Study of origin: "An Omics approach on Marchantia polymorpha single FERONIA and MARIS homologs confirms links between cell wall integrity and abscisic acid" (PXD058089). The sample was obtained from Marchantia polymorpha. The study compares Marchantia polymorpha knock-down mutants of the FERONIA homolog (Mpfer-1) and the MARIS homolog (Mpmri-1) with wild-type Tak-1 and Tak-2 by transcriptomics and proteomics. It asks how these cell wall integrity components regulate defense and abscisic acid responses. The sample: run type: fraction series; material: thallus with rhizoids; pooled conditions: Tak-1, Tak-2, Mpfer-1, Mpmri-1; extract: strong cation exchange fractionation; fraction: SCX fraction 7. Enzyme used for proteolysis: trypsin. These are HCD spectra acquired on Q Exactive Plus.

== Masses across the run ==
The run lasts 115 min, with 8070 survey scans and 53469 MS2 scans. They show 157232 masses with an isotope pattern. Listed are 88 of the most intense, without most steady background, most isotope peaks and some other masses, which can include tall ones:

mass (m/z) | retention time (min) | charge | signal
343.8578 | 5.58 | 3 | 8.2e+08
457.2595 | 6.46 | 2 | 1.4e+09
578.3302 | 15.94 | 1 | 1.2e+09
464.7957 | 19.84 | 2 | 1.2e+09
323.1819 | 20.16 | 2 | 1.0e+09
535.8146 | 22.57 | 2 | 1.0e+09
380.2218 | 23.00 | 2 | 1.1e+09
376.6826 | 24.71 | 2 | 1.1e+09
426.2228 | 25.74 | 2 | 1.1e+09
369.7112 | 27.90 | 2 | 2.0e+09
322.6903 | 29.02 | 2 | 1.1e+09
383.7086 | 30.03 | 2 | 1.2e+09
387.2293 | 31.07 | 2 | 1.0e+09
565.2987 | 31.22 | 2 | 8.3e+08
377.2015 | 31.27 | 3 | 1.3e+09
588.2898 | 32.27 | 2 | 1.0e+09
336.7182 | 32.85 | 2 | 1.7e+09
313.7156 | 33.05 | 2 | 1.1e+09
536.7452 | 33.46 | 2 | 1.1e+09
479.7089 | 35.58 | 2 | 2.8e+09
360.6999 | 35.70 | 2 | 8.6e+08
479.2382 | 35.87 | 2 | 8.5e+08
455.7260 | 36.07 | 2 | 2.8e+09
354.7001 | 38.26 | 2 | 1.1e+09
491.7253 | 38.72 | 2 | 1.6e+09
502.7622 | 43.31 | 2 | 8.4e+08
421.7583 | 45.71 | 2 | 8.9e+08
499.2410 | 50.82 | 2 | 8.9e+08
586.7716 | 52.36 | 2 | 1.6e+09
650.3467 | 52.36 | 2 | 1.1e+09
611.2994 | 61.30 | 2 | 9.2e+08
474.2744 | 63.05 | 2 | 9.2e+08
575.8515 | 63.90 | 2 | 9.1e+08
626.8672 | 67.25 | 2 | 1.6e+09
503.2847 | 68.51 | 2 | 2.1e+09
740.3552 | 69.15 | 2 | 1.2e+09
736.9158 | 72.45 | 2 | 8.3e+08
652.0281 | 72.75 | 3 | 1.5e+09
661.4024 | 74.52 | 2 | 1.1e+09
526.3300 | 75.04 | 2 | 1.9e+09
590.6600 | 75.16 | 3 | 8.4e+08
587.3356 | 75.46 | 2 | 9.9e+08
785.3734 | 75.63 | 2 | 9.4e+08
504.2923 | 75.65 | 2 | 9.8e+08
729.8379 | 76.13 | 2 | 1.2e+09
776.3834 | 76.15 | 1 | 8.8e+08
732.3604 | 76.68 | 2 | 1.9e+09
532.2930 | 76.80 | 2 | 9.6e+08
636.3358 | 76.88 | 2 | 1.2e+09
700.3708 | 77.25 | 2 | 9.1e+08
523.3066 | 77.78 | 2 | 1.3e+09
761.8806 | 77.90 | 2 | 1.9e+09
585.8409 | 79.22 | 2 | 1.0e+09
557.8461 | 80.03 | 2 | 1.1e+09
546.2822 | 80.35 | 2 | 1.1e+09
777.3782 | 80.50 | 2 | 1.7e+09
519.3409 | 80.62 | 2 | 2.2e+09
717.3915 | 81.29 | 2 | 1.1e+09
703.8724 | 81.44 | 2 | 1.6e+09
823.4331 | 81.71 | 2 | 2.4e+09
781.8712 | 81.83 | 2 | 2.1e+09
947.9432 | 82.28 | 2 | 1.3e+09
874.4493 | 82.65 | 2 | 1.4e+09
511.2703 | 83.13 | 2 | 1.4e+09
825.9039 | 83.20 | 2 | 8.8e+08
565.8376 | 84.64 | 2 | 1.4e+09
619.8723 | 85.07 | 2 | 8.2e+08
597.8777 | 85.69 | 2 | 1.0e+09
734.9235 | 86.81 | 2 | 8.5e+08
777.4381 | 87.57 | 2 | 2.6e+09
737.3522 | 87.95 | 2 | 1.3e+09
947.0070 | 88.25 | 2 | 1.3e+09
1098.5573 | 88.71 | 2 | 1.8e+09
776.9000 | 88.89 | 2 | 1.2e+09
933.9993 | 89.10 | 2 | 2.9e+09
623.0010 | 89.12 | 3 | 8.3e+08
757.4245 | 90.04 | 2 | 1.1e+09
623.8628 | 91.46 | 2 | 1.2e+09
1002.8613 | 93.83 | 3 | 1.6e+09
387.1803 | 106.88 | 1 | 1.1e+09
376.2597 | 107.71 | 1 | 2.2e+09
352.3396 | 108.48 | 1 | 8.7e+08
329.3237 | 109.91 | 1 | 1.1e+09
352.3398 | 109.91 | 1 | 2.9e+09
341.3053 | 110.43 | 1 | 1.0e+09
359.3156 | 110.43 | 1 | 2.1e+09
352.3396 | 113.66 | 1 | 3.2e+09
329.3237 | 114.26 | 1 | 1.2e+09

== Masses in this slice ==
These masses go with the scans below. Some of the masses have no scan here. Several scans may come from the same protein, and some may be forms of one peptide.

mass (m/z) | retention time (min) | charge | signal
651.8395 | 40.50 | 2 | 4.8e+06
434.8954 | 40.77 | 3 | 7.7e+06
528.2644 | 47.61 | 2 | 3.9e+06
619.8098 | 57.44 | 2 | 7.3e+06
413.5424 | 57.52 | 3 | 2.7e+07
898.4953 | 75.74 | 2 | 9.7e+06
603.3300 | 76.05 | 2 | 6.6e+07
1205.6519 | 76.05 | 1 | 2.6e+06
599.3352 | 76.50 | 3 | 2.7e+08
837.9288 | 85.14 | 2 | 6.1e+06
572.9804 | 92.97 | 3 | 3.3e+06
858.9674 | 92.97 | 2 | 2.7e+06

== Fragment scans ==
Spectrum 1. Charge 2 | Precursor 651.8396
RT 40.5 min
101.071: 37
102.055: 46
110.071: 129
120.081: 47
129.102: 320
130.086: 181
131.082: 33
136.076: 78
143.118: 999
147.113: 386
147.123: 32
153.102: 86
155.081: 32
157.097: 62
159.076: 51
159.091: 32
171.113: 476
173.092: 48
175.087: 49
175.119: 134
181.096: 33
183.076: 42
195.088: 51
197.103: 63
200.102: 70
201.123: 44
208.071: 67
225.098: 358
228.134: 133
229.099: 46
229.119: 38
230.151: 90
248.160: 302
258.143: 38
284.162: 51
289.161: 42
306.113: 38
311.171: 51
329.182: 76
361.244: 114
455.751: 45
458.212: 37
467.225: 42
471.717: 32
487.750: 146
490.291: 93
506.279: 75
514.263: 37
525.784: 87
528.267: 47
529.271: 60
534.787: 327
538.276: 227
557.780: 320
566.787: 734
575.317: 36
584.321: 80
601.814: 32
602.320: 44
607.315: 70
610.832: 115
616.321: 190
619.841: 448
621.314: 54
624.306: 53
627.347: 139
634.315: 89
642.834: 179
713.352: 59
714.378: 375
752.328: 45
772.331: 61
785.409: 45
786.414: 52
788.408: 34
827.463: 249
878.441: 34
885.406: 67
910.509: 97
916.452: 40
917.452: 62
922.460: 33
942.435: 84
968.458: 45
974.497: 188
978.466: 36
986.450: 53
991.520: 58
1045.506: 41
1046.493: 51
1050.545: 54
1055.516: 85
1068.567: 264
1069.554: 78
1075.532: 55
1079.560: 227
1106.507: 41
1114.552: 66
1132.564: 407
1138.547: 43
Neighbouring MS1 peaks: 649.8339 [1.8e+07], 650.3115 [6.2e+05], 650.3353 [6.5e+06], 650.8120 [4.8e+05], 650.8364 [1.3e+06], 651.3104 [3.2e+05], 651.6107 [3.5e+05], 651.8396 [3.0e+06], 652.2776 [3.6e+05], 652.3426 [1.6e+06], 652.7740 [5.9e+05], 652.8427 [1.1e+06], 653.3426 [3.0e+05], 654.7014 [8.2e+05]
Fragment assignments: 147.113 (y1 +K) | 248.160 (y2 +T) | 361.244 (y3 +L) | 490.291 (y4 +E) | 627.347 (y5 +H) | 714.378 (y6 +S) | 827.463 (y7 +L) | 974.497 (y8 +M(+15.99)) | 487.750 (y8^2+) | 538.276 (y9^2+ +T) | 1132.564 (y10 +G) | 566.787 (y10^2+) | 616.321 (y11^2+ +V) | 171.113 (b2 +AV) | 228.134 (b3 +G) | 329.182 (b4 +T) | 942.435 (b9) | 471.717 (b9^2+) | 1055.516 (b10 +L) | 528.267 (b10^2+) | 129.102 (y1-H2O) | 130.086 (y1-NH3) | 230.151 (y2-H2O) | 455.751 (y8-CH4SO^2+) | 506.279 (y9-CH4SO^2+) | 529.271 (y9-H2O^2+) | 1068.567 (y10-CH4SO) | 1114.552 (y10-H2O) | 534.787 (y10-CH4SO^2+) | 557.780 (y10-H2O^2+) | 584.321 (y11-CH4SO^2+) | 607.315 (y11-H2O^2+) | 153.102 (b2-H2O) | 311.171 (b4-H2O) | 878.441 (b9-CH4SO) | 991.520 (b10-CH4SO) | 1138.547 (b11-H2O) | 143.118 (a2) | 619.841 (precursor-CH4SO^2+) | 642.834 (precursor-H2O^2+) | 131.082 (int GT-CO) | 157.097 (int VG) | 159.076 (int GT) | 197.103 (int SH-CO) | 201.123 (int LS) | 225.098 (int SH) | 258.143 (int VGT) | 306.113 (int GTM(+15.99)) | 467.225 (int LSHE) | 102.055 (imm(E)) | 110.071 (imm(H))
Rank 1: AVGTM(+15.99)LSHELTK [confident]

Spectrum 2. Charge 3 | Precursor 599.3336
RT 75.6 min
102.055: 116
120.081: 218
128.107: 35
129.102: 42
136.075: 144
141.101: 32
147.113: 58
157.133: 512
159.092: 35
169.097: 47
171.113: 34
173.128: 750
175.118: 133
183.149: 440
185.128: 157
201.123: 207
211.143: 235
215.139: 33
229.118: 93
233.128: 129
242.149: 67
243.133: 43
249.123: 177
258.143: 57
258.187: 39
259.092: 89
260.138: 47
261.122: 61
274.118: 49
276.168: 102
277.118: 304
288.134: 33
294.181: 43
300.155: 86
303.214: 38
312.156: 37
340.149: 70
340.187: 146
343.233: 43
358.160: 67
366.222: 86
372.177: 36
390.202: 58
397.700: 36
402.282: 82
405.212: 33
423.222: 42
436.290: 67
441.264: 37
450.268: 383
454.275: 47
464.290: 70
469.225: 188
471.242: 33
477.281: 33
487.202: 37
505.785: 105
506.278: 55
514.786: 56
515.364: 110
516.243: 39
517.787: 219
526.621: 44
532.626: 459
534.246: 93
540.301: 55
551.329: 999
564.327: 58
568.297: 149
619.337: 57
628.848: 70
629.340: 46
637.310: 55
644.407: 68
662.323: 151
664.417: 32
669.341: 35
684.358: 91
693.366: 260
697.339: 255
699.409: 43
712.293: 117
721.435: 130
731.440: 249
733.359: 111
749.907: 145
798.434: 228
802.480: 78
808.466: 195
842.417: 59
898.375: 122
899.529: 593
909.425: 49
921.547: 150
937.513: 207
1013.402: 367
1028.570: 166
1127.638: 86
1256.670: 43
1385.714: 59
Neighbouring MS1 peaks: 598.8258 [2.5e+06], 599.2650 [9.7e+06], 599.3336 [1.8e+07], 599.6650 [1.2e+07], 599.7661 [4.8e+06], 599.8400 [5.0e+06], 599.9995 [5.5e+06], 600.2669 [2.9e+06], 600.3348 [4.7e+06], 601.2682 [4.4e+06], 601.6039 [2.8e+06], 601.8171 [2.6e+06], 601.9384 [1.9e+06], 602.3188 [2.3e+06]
Fragment assignments: 175.118 (y1 +R) | 303.214 (y2 +K) | 402.282 (y3 +V) | 515.364 (y4 +I) | 258.187 (y4^2+) | 644.407 (y5 +E) | 731.440 (y6 +S) | 366.222 (y6^2+) | 802.480 (y7 +A) | 899.529 (y8 +P) | 450.268 (y8^2+) | 1028.570 (y9 +E) | 514.786 (y9^2+) | 1127.638 (y10 +V) | 564.327 (y10^2+) | 1256.670 (y11 +E) | 628.848 (y11^2+) | 1385.714 (y12 +E) | 693.366 (y12^2+) | 749.907 (y13^2+ +L) | 798.434 (y14^2+ +P) | 532.626 (y14^3+) | 201.123 (b2 +SI) | 540.301 (b5 +PLE) | 669.341 (b6 +E) | 441.264 (y8-H2O^2+) | 505.785 (y9-H2O^2+) | 506.278 (y9-NH3^2+) | 684.358 (y12-H2O^2+) | 173.128 (a2) | 340.149 (int EEV-H2O) | 340.187 (int PLE) | 358.160 (int EEV) | 372.177 (int LEE) | 469.225 (int PLEE) | 471.242 (int LEEV) | 487.202 (int EEVE) | 568.297 (int PLEEV) | 697.339 (int PLEEVE) | 102.055 (imm(E))
Rank 1: SIPLEEVEPASEIVKR [confident]
Further peaks fit a co-eluting peptide: AIDWC(+57.02)EEFK (2+), giving 147.113 (y1) | 185.128 (b2) | 294.181 (y2) | 300.155 (b3) | 423.222 (y3) | 712.293 (y5) | 898.375 (y6) | 1013.402 (y7)

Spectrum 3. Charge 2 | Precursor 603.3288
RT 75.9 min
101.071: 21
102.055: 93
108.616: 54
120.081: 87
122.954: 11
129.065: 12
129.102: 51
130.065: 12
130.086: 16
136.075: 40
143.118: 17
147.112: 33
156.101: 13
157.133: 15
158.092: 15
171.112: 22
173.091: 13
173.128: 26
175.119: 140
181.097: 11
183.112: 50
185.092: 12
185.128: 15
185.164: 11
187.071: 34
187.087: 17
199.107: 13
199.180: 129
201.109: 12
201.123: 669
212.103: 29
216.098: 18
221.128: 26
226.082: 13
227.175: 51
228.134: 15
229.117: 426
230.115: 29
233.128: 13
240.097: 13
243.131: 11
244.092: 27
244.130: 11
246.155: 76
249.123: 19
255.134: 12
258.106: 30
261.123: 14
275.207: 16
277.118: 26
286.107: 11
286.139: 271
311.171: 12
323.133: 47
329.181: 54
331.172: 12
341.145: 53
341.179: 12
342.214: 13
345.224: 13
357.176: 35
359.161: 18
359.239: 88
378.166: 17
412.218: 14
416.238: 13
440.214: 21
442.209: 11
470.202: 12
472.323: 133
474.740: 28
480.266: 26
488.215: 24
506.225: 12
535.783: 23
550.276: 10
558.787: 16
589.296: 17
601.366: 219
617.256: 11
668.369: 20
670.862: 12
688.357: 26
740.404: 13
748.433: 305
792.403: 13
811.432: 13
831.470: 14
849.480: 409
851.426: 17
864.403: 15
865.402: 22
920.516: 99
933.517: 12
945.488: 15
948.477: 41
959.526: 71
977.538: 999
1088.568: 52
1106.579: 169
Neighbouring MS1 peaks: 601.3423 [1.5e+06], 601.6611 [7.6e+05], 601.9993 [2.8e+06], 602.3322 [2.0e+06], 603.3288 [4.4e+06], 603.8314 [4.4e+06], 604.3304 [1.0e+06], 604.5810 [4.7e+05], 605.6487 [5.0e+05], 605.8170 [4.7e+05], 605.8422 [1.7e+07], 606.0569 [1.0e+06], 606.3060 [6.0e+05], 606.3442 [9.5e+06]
Fragment assignments: 175.119 (y1 +R) | 246.155 (y2 +A) | 359.239 (y3 +L) | 472.323 (y4 +I) | 601.366 (y5 +E) | 748.433 (y6 +F) | 849.480 (y7 +T) | 920.516 (y8 +A) | 977.538 (y9 +G) | 1106.579 (y10 +E) | 229.117 (b2 +VE) | 286.139 (b3 +G) | 357.176 (b4 +A) | 158.092 (y1-NH3) | 342.214 (y3-NH3) | 831.470 (y7-H2O) | 416.238 (y7-H2O^2+) | 959.526 (y9-H2O) | 480.266 (y9-H2O^2+) | 1088.568 (y10-H2O) | 440.214 (b5-H2O) | 201.123 (a2) | 329.181 (a4) | 101.071 (int GA-CO) | 129.065 (int GA) | 157.133 (int LA-CO) | 173.091 (int AT) | 185.128 (int LA) | 187.071 (int EG) | 199.180 (int IL-CO) | 212.103 (int GAT-H2O) | 221.128 (int TF-CO) | 227.175 (int IL) | 230.115 (int GAT) | 240.097 (int EGA-H2O) | 243.131 (int EI) | 249.123 (int TF) | 258.106 (int EGA) | 277.118 (int FE) | 378.166 (int TFE) | 102.055 (imm(E)) | 120.081 (imm(F))
Rank 1: VEGATFEILAR [confident]

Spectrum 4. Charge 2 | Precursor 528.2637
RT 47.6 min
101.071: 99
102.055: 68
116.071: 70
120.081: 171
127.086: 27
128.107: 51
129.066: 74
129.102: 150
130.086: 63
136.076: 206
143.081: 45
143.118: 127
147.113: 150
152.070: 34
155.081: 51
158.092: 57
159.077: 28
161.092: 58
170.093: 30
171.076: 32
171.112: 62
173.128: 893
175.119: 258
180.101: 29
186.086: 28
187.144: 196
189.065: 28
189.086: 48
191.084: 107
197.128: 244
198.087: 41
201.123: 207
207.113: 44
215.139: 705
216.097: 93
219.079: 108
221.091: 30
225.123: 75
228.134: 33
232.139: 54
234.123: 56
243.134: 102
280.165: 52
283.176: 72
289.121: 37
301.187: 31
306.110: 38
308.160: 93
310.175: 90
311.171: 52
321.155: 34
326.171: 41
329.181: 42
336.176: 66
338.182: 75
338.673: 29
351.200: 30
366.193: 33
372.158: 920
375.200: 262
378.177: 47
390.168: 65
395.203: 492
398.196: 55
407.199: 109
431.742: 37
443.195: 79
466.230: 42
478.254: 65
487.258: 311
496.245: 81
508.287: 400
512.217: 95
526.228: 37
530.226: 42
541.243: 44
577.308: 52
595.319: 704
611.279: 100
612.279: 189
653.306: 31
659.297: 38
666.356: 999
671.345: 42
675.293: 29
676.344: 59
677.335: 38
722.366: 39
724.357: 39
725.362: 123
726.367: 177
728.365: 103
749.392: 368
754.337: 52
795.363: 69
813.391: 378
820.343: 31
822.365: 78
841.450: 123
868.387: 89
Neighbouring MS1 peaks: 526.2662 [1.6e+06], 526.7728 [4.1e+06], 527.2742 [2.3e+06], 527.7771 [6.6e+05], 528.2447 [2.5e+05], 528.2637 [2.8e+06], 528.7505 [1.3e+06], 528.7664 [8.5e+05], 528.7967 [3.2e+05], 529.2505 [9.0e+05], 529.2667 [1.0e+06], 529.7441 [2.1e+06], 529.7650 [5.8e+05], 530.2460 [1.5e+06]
Fragment assignments: 175.119 (y1 +R) | 338.182 (y2 +Y) | 395.203 (y3 +G) | 508.287 (y4 +L) | 595.319 (y5 +S) | 666.356 (y6 +A) | 813.391 (y7 +M(+15.99)) | 407.199 (y7^2+) | 243.134 (b2 +EI) | 390.168 (b3 +M(+15.99)) | 158.092 (y1-NH3) | 321.155 (y2-NH3) | 378.177 (y3-NH3) | 577.308 (y5-H2O) | 749.392 (y7-CH4SO) | 375.200 (y7-CH4SO^2+) | 398.196 (y7-H2O^2+) | 225.123 (b2-H2O) | 326.171 (b3-CH4SO) | 372.158 (b3-H2O) | 443.195 (b4-H2O) | 530.226 (b5-H2O) | 102.055 (a1) | 215.139 (a2) | 143.118 (int LG-CO) | 159.077 (int AS) | 171.112 (int LG) | 173.128 (int SL-CO) | 191.084 (int M(+15.99)A-CO) | 201.123 (int SL) | 219.079 (int M(+15.99)A) | 221.091 (int GY) | 306.110 (int M(+15.99)AS) | 329.181 (int ASLG) | 136.076 (imm(Y))
Rank 1: EIM(+15.99)ASLGYR [confident]

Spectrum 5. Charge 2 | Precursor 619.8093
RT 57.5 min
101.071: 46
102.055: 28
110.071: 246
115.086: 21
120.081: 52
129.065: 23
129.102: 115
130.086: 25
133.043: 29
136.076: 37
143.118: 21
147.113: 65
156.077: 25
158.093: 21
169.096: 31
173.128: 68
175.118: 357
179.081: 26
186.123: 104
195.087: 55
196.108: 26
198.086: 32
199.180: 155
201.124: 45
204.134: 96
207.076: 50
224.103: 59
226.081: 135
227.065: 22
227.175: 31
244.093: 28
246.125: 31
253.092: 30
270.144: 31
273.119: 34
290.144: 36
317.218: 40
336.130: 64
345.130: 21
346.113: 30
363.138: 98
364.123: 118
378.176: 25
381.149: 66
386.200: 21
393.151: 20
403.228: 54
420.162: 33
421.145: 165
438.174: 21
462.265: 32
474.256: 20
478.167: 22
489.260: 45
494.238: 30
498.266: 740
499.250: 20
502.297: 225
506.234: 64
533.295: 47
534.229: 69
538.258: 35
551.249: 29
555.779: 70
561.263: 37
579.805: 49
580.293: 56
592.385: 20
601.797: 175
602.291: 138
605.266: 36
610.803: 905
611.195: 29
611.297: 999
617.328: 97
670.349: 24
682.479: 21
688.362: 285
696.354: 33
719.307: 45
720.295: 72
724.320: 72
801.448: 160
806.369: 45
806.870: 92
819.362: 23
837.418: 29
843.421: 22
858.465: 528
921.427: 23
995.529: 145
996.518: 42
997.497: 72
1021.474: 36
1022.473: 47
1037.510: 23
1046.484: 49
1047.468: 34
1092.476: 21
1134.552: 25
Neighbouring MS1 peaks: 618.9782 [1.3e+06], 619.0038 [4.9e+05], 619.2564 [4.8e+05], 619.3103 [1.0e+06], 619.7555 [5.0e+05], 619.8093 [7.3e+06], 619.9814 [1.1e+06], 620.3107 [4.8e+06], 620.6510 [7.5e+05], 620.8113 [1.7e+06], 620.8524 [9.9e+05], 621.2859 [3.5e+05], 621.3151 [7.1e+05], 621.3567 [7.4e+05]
Fragment assignments: 175.118 (y1 +R) | 290.144 (y2 +D) | 403.228 (y3 +L) | 502.297 (y4 +V) | 617.328 (y5 +D) | 688.362 (y6 +A) | 801.448 (y7 +L) | 858.465 (y8 +G) | 995.529 (y9 +H) | 498.266 (y9^2+) | 555.779 (y10^2+ +D) | 244.093 (b2 +QD) | 381.149 (b3 +H) | 438.174 (b4 +G) | 551.249 (b5 +L) | 158.093 (y1-NH3) | 273.119 (y2-NH3) | 386.200 (y3-NH3) | 670.349 (y6-H2O) | 489.260 (y9-H2O^2+) | 226.081 (b2-H2O) | 227.065 (b2-NH3) | 363.138 (b3-H2O) | 364.123 (b3-NH3) | 420.162 (b4-H2O) | 421.145 (b4-NH3) | 534.229 (b5-NH3) | 605.266 (b6-NH3) | 719.307 (b7-H2O) | 720.295 (b7-NH3) | 819.362 (b8-NH3) | 1046.484 (b10-H2O) | 1047.468 (b10-NH3) | 101.071 (a1) | 610.803 (precursor-H2O^2+) | 611.297 (precursor-NH3^2+) | 195.087 (int HG) | 253.092 (int DH) | 110.071 (imm(H))
Rank 1: QDHGLADVLDR [confident]

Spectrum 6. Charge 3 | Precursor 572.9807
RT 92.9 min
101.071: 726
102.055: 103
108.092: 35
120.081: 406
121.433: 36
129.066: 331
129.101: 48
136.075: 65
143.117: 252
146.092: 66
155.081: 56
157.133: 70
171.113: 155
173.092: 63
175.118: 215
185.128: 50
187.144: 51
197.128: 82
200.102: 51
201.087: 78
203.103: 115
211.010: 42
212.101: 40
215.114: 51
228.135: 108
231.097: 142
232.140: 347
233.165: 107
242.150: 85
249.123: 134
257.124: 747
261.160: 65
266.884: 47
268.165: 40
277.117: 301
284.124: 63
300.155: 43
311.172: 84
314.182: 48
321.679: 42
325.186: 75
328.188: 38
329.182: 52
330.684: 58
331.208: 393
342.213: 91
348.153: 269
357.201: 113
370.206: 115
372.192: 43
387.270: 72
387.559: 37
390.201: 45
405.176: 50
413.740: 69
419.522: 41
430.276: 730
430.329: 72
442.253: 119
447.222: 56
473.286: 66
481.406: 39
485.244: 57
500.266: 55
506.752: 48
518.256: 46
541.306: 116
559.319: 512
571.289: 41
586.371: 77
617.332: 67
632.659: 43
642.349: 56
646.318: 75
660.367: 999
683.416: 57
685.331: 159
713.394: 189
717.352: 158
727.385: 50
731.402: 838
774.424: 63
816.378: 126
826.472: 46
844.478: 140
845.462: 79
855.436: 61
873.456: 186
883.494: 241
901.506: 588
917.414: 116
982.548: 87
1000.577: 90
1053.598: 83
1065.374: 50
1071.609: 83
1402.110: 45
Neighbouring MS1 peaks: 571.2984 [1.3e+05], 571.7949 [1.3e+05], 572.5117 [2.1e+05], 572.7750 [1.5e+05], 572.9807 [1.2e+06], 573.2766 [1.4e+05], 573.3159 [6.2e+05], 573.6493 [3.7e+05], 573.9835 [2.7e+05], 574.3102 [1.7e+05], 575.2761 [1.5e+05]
Fragment assignments: 175.118 (y1 +R) | 232.140 (y2 +G) | 331.208 (y3 +V) | 430.276 (y4 +V) | 559.319 (y5 +E) | 660.367 (y6 +T) | 330.684 (y6^2+) | 731.402 (y7 +A) | 844.478 (y8 +L) | 901.506 (y9 +G) | 1000.577 (y10 +V) | 1071.609 (y11 +A) | 129.066 (b2 +GA) | 257.124 (b3 +Q) | 370.206 (b4 +I) | 646.318 (b6 +FE) | 717.352 (b7 +A) | 215.114 (y2-NH3) | 314.182 (y3-NH3) | 541.306 (y5-H2O) | 642.349 (y6-H2O) | 321.679 (y6-H2O^2+) | 713.394 (y7-H2O) | 357.201 (y7-H2O^2+) | 826.472 (y8-H2O) | 413.740 (y8-H2O^2+) | 883.494 (y9-H2O) | 442.253 (y9-H2O^2+) | 1053.598 (y11-H2O) | 855.436 (b9-H2O) | 101.071 (a2) | 342.213 (a4) | 143.117 (int AV-CO) | 155.081 (int AT-H2O) | 157.133 (int LA-CO) | 171.113 (int AV) | 173.092 (int AT) | 185.128 (int LA) | 200.102 (int AQ) | 201.087 (int EA) | 203.103 (int TE-CO) | 228.135 (int AVG) | 231.097 (int TE) | 233.165 (int IF-CO) | 242.150 (int QI) | 249.123 (int FE-CO) | 261.160 (int IF) | 277.117 (int FE) | 300.155 (int EAV) | 328.188 (int EVV) | 348.153 (int FEA) | 372.192 (int IFE-H2O) | 390.201 (int IFE) | 447.222 (int FEAV) | 518.256 (int QIFE) | 102.055 (imm(E)) | 120.081 (imm(F))
Rank 1: GAQIFEAVGLATEVVGR [confident]

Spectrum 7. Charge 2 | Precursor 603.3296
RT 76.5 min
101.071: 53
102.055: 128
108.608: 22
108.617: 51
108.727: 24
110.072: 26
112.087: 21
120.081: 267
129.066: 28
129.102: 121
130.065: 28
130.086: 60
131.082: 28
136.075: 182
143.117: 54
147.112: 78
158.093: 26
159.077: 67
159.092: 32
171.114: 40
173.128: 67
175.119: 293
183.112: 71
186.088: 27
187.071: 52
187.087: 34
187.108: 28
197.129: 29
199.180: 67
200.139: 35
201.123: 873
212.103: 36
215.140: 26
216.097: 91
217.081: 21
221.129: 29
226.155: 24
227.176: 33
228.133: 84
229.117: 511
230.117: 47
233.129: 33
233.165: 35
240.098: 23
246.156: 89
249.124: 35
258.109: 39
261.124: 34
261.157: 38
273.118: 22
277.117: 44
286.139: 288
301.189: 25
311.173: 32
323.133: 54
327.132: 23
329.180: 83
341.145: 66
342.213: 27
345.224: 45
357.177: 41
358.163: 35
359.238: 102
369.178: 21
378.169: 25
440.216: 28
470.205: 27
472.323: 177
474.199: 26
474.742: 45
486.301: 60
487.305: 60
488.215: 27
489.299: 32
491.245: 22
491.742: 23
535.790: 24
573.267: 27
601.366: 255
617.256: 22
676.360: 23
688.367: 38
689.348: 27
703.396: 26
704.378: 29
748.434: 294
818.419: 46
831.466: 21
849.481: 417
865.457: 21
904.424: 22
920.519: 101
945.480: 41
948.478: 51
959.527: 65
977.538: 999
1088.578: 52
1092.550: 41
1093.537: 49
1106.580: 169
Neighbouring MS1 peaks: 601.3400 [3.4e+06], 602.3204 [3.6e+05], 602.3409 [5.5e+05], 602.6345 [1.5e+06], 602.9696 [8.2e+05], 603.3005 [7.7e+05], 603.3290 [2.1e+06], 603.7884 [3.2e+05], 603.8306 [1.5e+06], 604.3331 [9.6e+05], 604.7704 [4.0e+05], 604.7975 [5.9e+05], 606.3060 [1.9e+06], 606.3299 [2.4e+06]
Same precursor as scan 3. Shared peaks include scan 3's y3, y4, y5, y6, y7, y8, y9 and y10.
Fragment assignments: 175.119 (y1 +R) | 246.156 (y2 +A) | 359.238 (y3 +L) | 472.323 (y4 +I) | 601.366 (y5 +E) | 301.189 (y5^2+) | 748.434 (y6 +F) | 849.481 (y7 +T) | 920.519 (y8 +A) | 977.538 (y9 +G) | 1106.580 (y10 +E) | 229.117 (b2 +VE) | 286.139 (b3 +G) | 357.177 (b4 +A) | 158.093 (y1-NH3) | 342.213 (y3-NH3) | 831.466 (y7-H2O) | 959.527 (y9-H2O) | 1088.578 (y10-H2O) | 440.216 (b5-H2O) | 201.123 (a2) | 329.180 (a4) | 101.071 (int GA-CO) | 129.066 (int GA) | 159.077 (int EG-CO) | 187.071 (int EG) | 199.180 (int IL-CO) | 221.129 (int TF-CO) | 227.176 (int IL) | 240.098 (int EGA-H2O) | 249.124 (int TF) | 258.109 (int EGA) | 277.117 (int FE) | 491.245 (int TFEI) | 102.055 (imm(E)) | 112.087 (imm(R-NH3)) | 120.081 (imm(F))
Rank 1: VEGATFEILAR [confident]

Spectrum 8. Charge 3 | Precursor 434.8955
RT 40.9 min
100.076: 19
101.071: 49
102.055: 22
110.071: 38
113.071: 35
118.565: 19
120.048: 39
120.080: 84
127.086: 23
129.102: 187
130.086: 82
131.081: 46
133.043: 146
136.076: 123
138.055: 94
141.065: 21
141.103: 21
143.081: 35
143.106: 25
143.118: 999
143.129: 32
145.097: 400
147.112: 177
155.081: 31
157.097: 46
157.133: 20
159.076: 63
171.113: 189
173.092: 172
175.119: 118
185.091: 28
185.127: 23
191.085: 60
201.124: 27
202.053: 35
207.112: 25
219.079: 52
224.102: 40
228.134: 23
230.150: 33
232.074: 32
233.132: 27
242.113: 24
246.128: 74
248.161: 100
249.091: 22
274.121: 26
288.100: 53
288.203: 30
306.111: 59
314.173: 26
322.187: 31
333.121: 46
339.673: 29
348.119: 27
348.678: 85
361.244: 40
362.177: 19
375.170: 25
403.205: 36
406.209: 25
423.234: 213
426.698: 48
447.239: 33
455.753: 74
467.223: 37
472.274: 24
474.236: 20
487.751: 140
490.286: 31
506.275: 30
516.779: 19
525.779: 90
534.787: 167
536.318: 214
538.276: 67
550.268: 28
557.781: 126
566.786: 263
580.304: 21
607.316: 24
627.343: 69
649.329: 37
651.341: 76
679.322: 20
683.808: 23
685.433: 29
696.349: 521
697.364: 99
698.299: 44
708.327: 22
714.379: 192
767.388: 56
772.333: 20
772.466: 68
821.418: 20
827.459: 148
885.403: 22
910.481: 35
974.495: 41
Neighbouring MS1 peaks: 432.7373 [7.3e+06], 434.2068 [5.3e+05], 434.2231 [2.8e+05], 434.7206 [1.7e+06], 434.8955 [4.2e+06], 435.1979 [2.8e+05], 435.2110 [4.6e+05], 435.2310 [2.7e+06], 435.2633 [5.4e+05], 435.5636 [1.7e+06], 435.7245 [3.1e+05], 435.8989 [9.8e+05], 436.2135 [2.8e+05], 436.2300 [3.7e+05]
Same neutral mass as scan 1, at another charge and at about the same time. The peaks in common include that scan's y4, y5, y6, y7, y8, y8^2+, y9^2+ and y10^2+.
Fragment assignments: 147.112 (y1 +K) | 248.161 (y2 +T) | 361.244 (y3 +L) | 490.286 (y4 +E) | 627.343 (y5 +H) | 314.173 (y5^2+) | 714.379 (y6 +S) | 827.459 (y7 +L) | 974.495 (y8 +M(+15.99)) | 487.751 (y8^2+) | 538.276 (y9^2+ +T) | 566.786 (y10^2+ +G) | 171.113 (b2 +AV) | 228.134 (b3 +G) | 129.102 (y1-H2O) | 130.086 (y1-NH3) | 230.150 (y2-H2O) | 472.274 (y4-H2O) | 455.753 (y8-CH4SO^2+) | 506.275 (y9-CH4SO^2+) | 534.787 (y10-CH4SO^2+) | 557.781 (y10-H2O^2+) | 607.316 (y11-H2O^2+) | 143.118 (a2) | 288.100 (int GTM(+15.99)-H2O) | 306.111 (int GTM(+15.99)) | 467.223 (int LSHE) | 102.055 (imm(E)) | 110.071 (imm(H))
Rank 1: AVGTM(+15.99)LSHELTK [confident]

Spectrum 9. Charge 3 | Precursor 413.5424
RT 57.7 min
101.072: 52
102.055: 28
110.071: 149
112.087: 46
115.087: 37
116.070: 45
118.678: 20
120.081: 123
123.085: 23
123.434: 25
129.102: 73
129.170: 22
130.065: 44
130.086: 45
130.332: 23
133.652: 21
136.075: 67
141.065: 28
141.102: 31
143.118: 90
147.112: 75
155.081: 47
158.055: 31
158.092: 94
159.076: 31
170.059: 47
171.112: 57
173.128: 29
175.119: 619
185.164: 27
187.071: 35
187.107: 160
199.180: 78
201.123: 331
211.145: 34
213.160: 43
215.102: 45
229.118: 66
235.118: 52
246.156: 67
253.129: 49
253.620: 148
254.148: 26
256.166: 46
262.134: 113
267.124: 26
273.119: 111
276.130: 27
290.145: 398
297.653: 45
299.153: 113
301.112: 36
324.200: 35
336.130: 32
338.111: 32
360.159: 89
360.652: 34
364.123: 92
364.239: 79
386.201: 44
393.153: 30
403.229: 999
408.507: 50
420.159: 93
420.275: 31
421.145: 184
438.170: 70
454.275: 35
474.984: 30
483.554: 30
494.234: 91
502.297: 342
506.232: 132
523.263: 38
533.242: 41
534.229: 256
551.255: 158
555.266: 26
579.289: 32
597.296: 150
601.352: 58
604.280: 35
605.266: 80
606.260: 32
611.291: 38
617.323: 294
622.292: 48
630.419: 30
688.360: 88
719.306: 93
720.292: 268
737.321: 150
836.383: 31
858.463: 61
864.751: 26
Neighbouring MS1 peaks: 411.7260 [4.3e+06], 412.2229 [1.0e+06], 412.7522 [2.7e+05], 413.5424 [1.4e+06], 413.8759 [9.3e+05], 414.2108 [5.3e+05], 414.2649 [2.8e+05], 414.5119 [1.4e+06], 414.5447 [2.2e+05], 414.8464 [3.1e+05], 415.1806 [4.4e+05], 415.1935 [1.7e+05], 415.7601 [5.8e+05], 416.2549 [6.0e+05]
The same neutral mass as scan 5, at another charge and at about the same time. Shared peaks include scan 5's b5, y1, y2, y3, y4, y5, y6 and y8.
Fragment assignments: 175.119 (y1 +R) | 290.145 (y2 +D) | 403.229 (y3 +L) | 502.297 (y4 +V) | 617.323 (y5 +D) | 688.360 (y6 +A) | 858.463 (y8 +GL) | 438.170 (b4) | 551.255 (b5 +L) | 276.130 (b5^2+) | 622.292 (b6 +A) | 737.321 (b7 +D) | 836.383 (b8 +V) | 158.092 (y1-NH3) | 273.119 (y2-NH3) | 386.201 (y3-NH3) | 364.123 (b3-NH3) | 420.159 (b4-H2O) | 421.145 (b4-NH3) | 533.242 (b5-H2O) | 534.229 (b5-NH3) | 267.124 (b5-H2O^2+) | 604.280 (b6-H2O) | 605.266 (b6-NH3) | 719.306 (b7-H2O) | 720.292 (b7-NH3) | 360.159 (b7-H2O^2+) | 360.652 (b7-NH3^2+) | 101.072 (a1) | 523.263 (a5) | 143.118 (int GL-CO) | 159.076 (int AD-CO) | 171.112 (int GL) | 185.164 (int VL-CO) | 187.071 (int AD) | 187.107 (int DV-CO) | 201.123 (int LD-CO) | 213.160 (int VL) | 215.102 (int DV) | 229.118 (int LD) | 110.071 (imm(H)) | 112.087 (imm(R-NH3))
Rank 1: QDHGLADVLDR [confident]

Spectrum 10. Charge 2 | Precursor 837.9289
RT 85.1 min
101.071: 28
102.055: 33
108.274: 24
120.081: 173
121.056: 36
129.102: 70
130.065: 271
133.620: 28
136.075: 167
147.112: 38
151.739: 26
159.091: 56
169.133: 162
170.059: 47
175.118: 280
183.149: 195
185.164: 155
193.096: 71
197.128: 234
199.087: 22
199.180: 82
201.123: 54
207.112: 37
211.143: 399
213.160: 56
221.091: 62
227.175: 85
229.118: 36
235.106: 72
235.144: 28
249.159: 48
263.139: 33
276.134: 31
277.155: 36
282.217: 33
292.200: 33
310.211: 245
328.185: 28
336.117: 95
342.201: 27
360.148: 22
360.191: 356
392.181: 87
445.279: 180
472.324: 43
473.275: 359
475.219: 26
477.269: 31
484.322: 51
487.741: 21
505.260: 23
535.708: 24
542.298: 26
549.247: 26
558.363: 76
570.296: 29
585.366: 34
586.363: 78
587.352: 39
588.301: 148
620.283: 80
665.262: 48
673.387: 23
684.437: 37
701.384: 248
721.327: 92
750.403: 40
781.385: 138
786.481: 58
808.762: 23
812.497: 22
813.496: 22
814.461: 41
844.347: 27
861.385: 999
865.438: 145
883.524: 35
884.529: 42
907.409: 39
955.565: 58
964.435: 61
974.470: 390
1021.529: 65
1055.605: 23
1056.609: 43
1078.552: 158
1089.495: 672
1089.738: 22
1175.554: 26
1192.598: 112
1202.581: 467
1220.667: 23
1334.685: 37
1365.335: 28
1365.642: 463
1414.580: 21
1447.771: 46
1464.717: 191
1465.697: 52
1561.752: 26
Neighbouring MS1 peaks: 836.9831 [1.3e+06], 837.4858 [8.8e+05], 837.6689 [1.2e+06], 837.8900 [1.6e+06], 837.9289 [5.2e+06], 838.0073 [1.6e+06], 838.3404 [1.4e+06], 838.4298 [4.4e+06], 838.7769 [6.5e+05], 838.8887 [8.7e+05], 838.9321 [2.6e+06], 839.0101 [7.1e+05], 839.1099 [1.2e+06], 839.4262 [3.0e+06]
Fragment assignments: 175.118 (y1 +R) | 665.262 (y5) | 861.385 (y7 +PV) | 974.470 (y8 +L) | 487.741 (y8^2+) | 1089.495 (y9 +D) | 1202.581 (y10 +I) | 1365.642 (y11 +Y) | 1464.717 (y12 +V) | 1561.752 (y13 +P) | 781.385 (y13^2+) | 211.143 (b2 +LP) | 310.211 (b3 +V) | 473.275 (b4 +Y) | 586.363 (b5 +I) | 701.384 (b6 +D) | 814.461 (b7 +L) | 292.200 (b3-H2O) | 183.149 (a2) | 282.217 (a3) | 445.279 (a4) | 558.363 (a5) | 673.387 (a6) | 169.133 (int PV-CO) | 197.128 (int PV) | 201.123 (int ID-CO) | 229.118 (int ID) | 235.144 (int VY-CO) | 249.159 (int YI-CO) | 263.139 (int VY) | 277.155 (int YI) | 342.201 (int IDL) | 360.191 (int PVY) | 392.181 (int YID) | 588.301 (int PVYID) | 136.075 (imm(Y))
Rank 1: LPVYIDLPVC(+57.02)NTDR [confident]

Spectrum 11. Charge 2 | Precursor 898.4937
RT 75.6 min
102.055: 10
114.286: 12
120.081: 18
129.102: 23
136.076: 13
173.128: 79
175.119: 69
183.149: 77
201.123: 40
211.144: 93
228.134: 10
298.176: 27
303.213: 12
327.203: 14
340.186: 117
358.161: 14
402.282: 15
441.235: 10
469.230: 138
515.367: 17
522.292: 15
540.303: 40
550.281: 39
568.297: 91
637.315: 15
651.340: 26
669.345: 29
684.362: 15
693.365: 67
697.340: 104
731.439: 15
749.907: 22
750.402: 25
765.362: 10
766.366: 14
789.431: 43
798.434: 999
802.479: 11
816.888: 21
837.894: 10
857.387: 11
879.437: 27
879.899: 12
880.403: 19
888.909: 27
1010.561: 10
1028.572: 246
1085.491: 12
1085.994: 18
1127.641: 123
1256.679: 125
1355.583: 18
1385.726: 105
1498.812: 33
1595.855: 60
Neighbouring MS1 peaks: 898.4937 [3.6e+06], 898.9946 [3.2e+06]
Same neutral mass as scan 2, at another charge and at about the same time. Shared peaks include scan 2's y7, y9, y10, y11, y12, y12^2+, y13^2+ and y14^2+.
Fragment assignments: 175.119 (y1 +R) | 303.213 (y2 +K) | 402.282 (y3 +V) | 515.367 (y4 +I) | 731.439 (y6 +SE) | 802.479 (y7 +A) | 1028.572 (y9 +EP) | 1127.641 (y10 +V) | 1256.679 (y11 +E) | 1385.726 (y12 +E) | 693.365 (y12^2+) | 1498.812 (y13 +L) | 749.907 (y13^2+) | 1595.855 (y14 +P) | 798.434 (y14^2+) | 201.123 (b2 +SI) | 298.176 (b3 +P) | 540.303 (b5 +LE) | 669.345 (b6 +E) | 1010.561 (y9-H2O) | 684.362 (y12-H2O^2+) | 789.431 (y14-H2O^2+) | 522.292 (b5-H2O) | 651.340 (b6-H2O) | 750.402 (b7-H2O) | 879.437 (b8-H2O) | 173.128 (a2) | 183.149 (int IP-CO) | 211.144 (int IP) | 340.186 (int PLE) | 358.161 (int EEV) | 469.230 (int PLEE) | 568.297 (int PLEEV) | 697.340 (int PLEEVE) | 102.055 (imm(E))
Rank 1: SIPLEEVEPASEIVKR [confident]

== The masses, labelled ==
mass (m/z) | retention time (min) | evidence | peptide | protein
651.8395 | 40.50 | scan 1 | AVGTM(+15.99)LSHELTK | glutamate synthase (NADH) (A0AAF6AU64)
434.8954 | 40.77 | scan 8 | AVGTM(+15.99)LSHELTK | glutamate synthase (NADH) (A0AAF6AU64)
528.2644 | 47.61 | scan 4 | EIM(+15.99)ASLGYR | glutamate synthase (NADH) (A0AAF6AU64)
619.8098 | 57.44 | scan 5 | QDHGLADVLDR | glutamate synthase (NADH) (A0AAF6AU64)
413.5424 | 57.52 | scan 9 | QDHGLADVLDR | glutamate synthase (NADH) (A0AAF6AU64)
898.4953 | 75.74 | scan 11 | SIPLEEVEPASEIVKR | glutamate synthase (NADH) (A0AAF6AU64)
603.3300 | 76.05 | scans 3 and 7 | VEGATFEILAR | glutamate synthase (NADH) (A0AAF6AU64)
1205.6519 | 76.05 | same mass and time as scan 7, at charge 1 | VEGATFEILAR | glutamate synthase (NADH) (A0AAF6AU64)
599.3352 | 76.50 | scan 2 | SIPLEEVEPASEIVKR | glutamate synthase (NADH) (A0AAF6AU64)
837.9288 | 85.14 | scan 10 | LPVYIDLPVC(+57.02)NTDR | glutamate synthase (NADH) (A0AAF6AU64)
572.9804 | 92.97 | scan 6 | GAQIFEAVGLATEVVGR | glutamate synthase (NADH) (A0AAF6AU64)
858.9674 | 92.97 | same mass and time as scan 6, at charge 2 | GAQIFEAVGLATEVVGR | glutamate synthase (NADH) (A0AAF6AU64)

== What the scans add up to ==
- Scans 1, 2, 3, 4, 5, 6, 7, 8, 9, 10 and 11: 7 peptides of glutamate synthase (NADH) (Mp_1g25420, A0AAF6AU64). These scans cover residues 896-912, 921-931, 1022-1037, 1335-1343, 1395-1405 and 1419-1444 of its 2331 residues.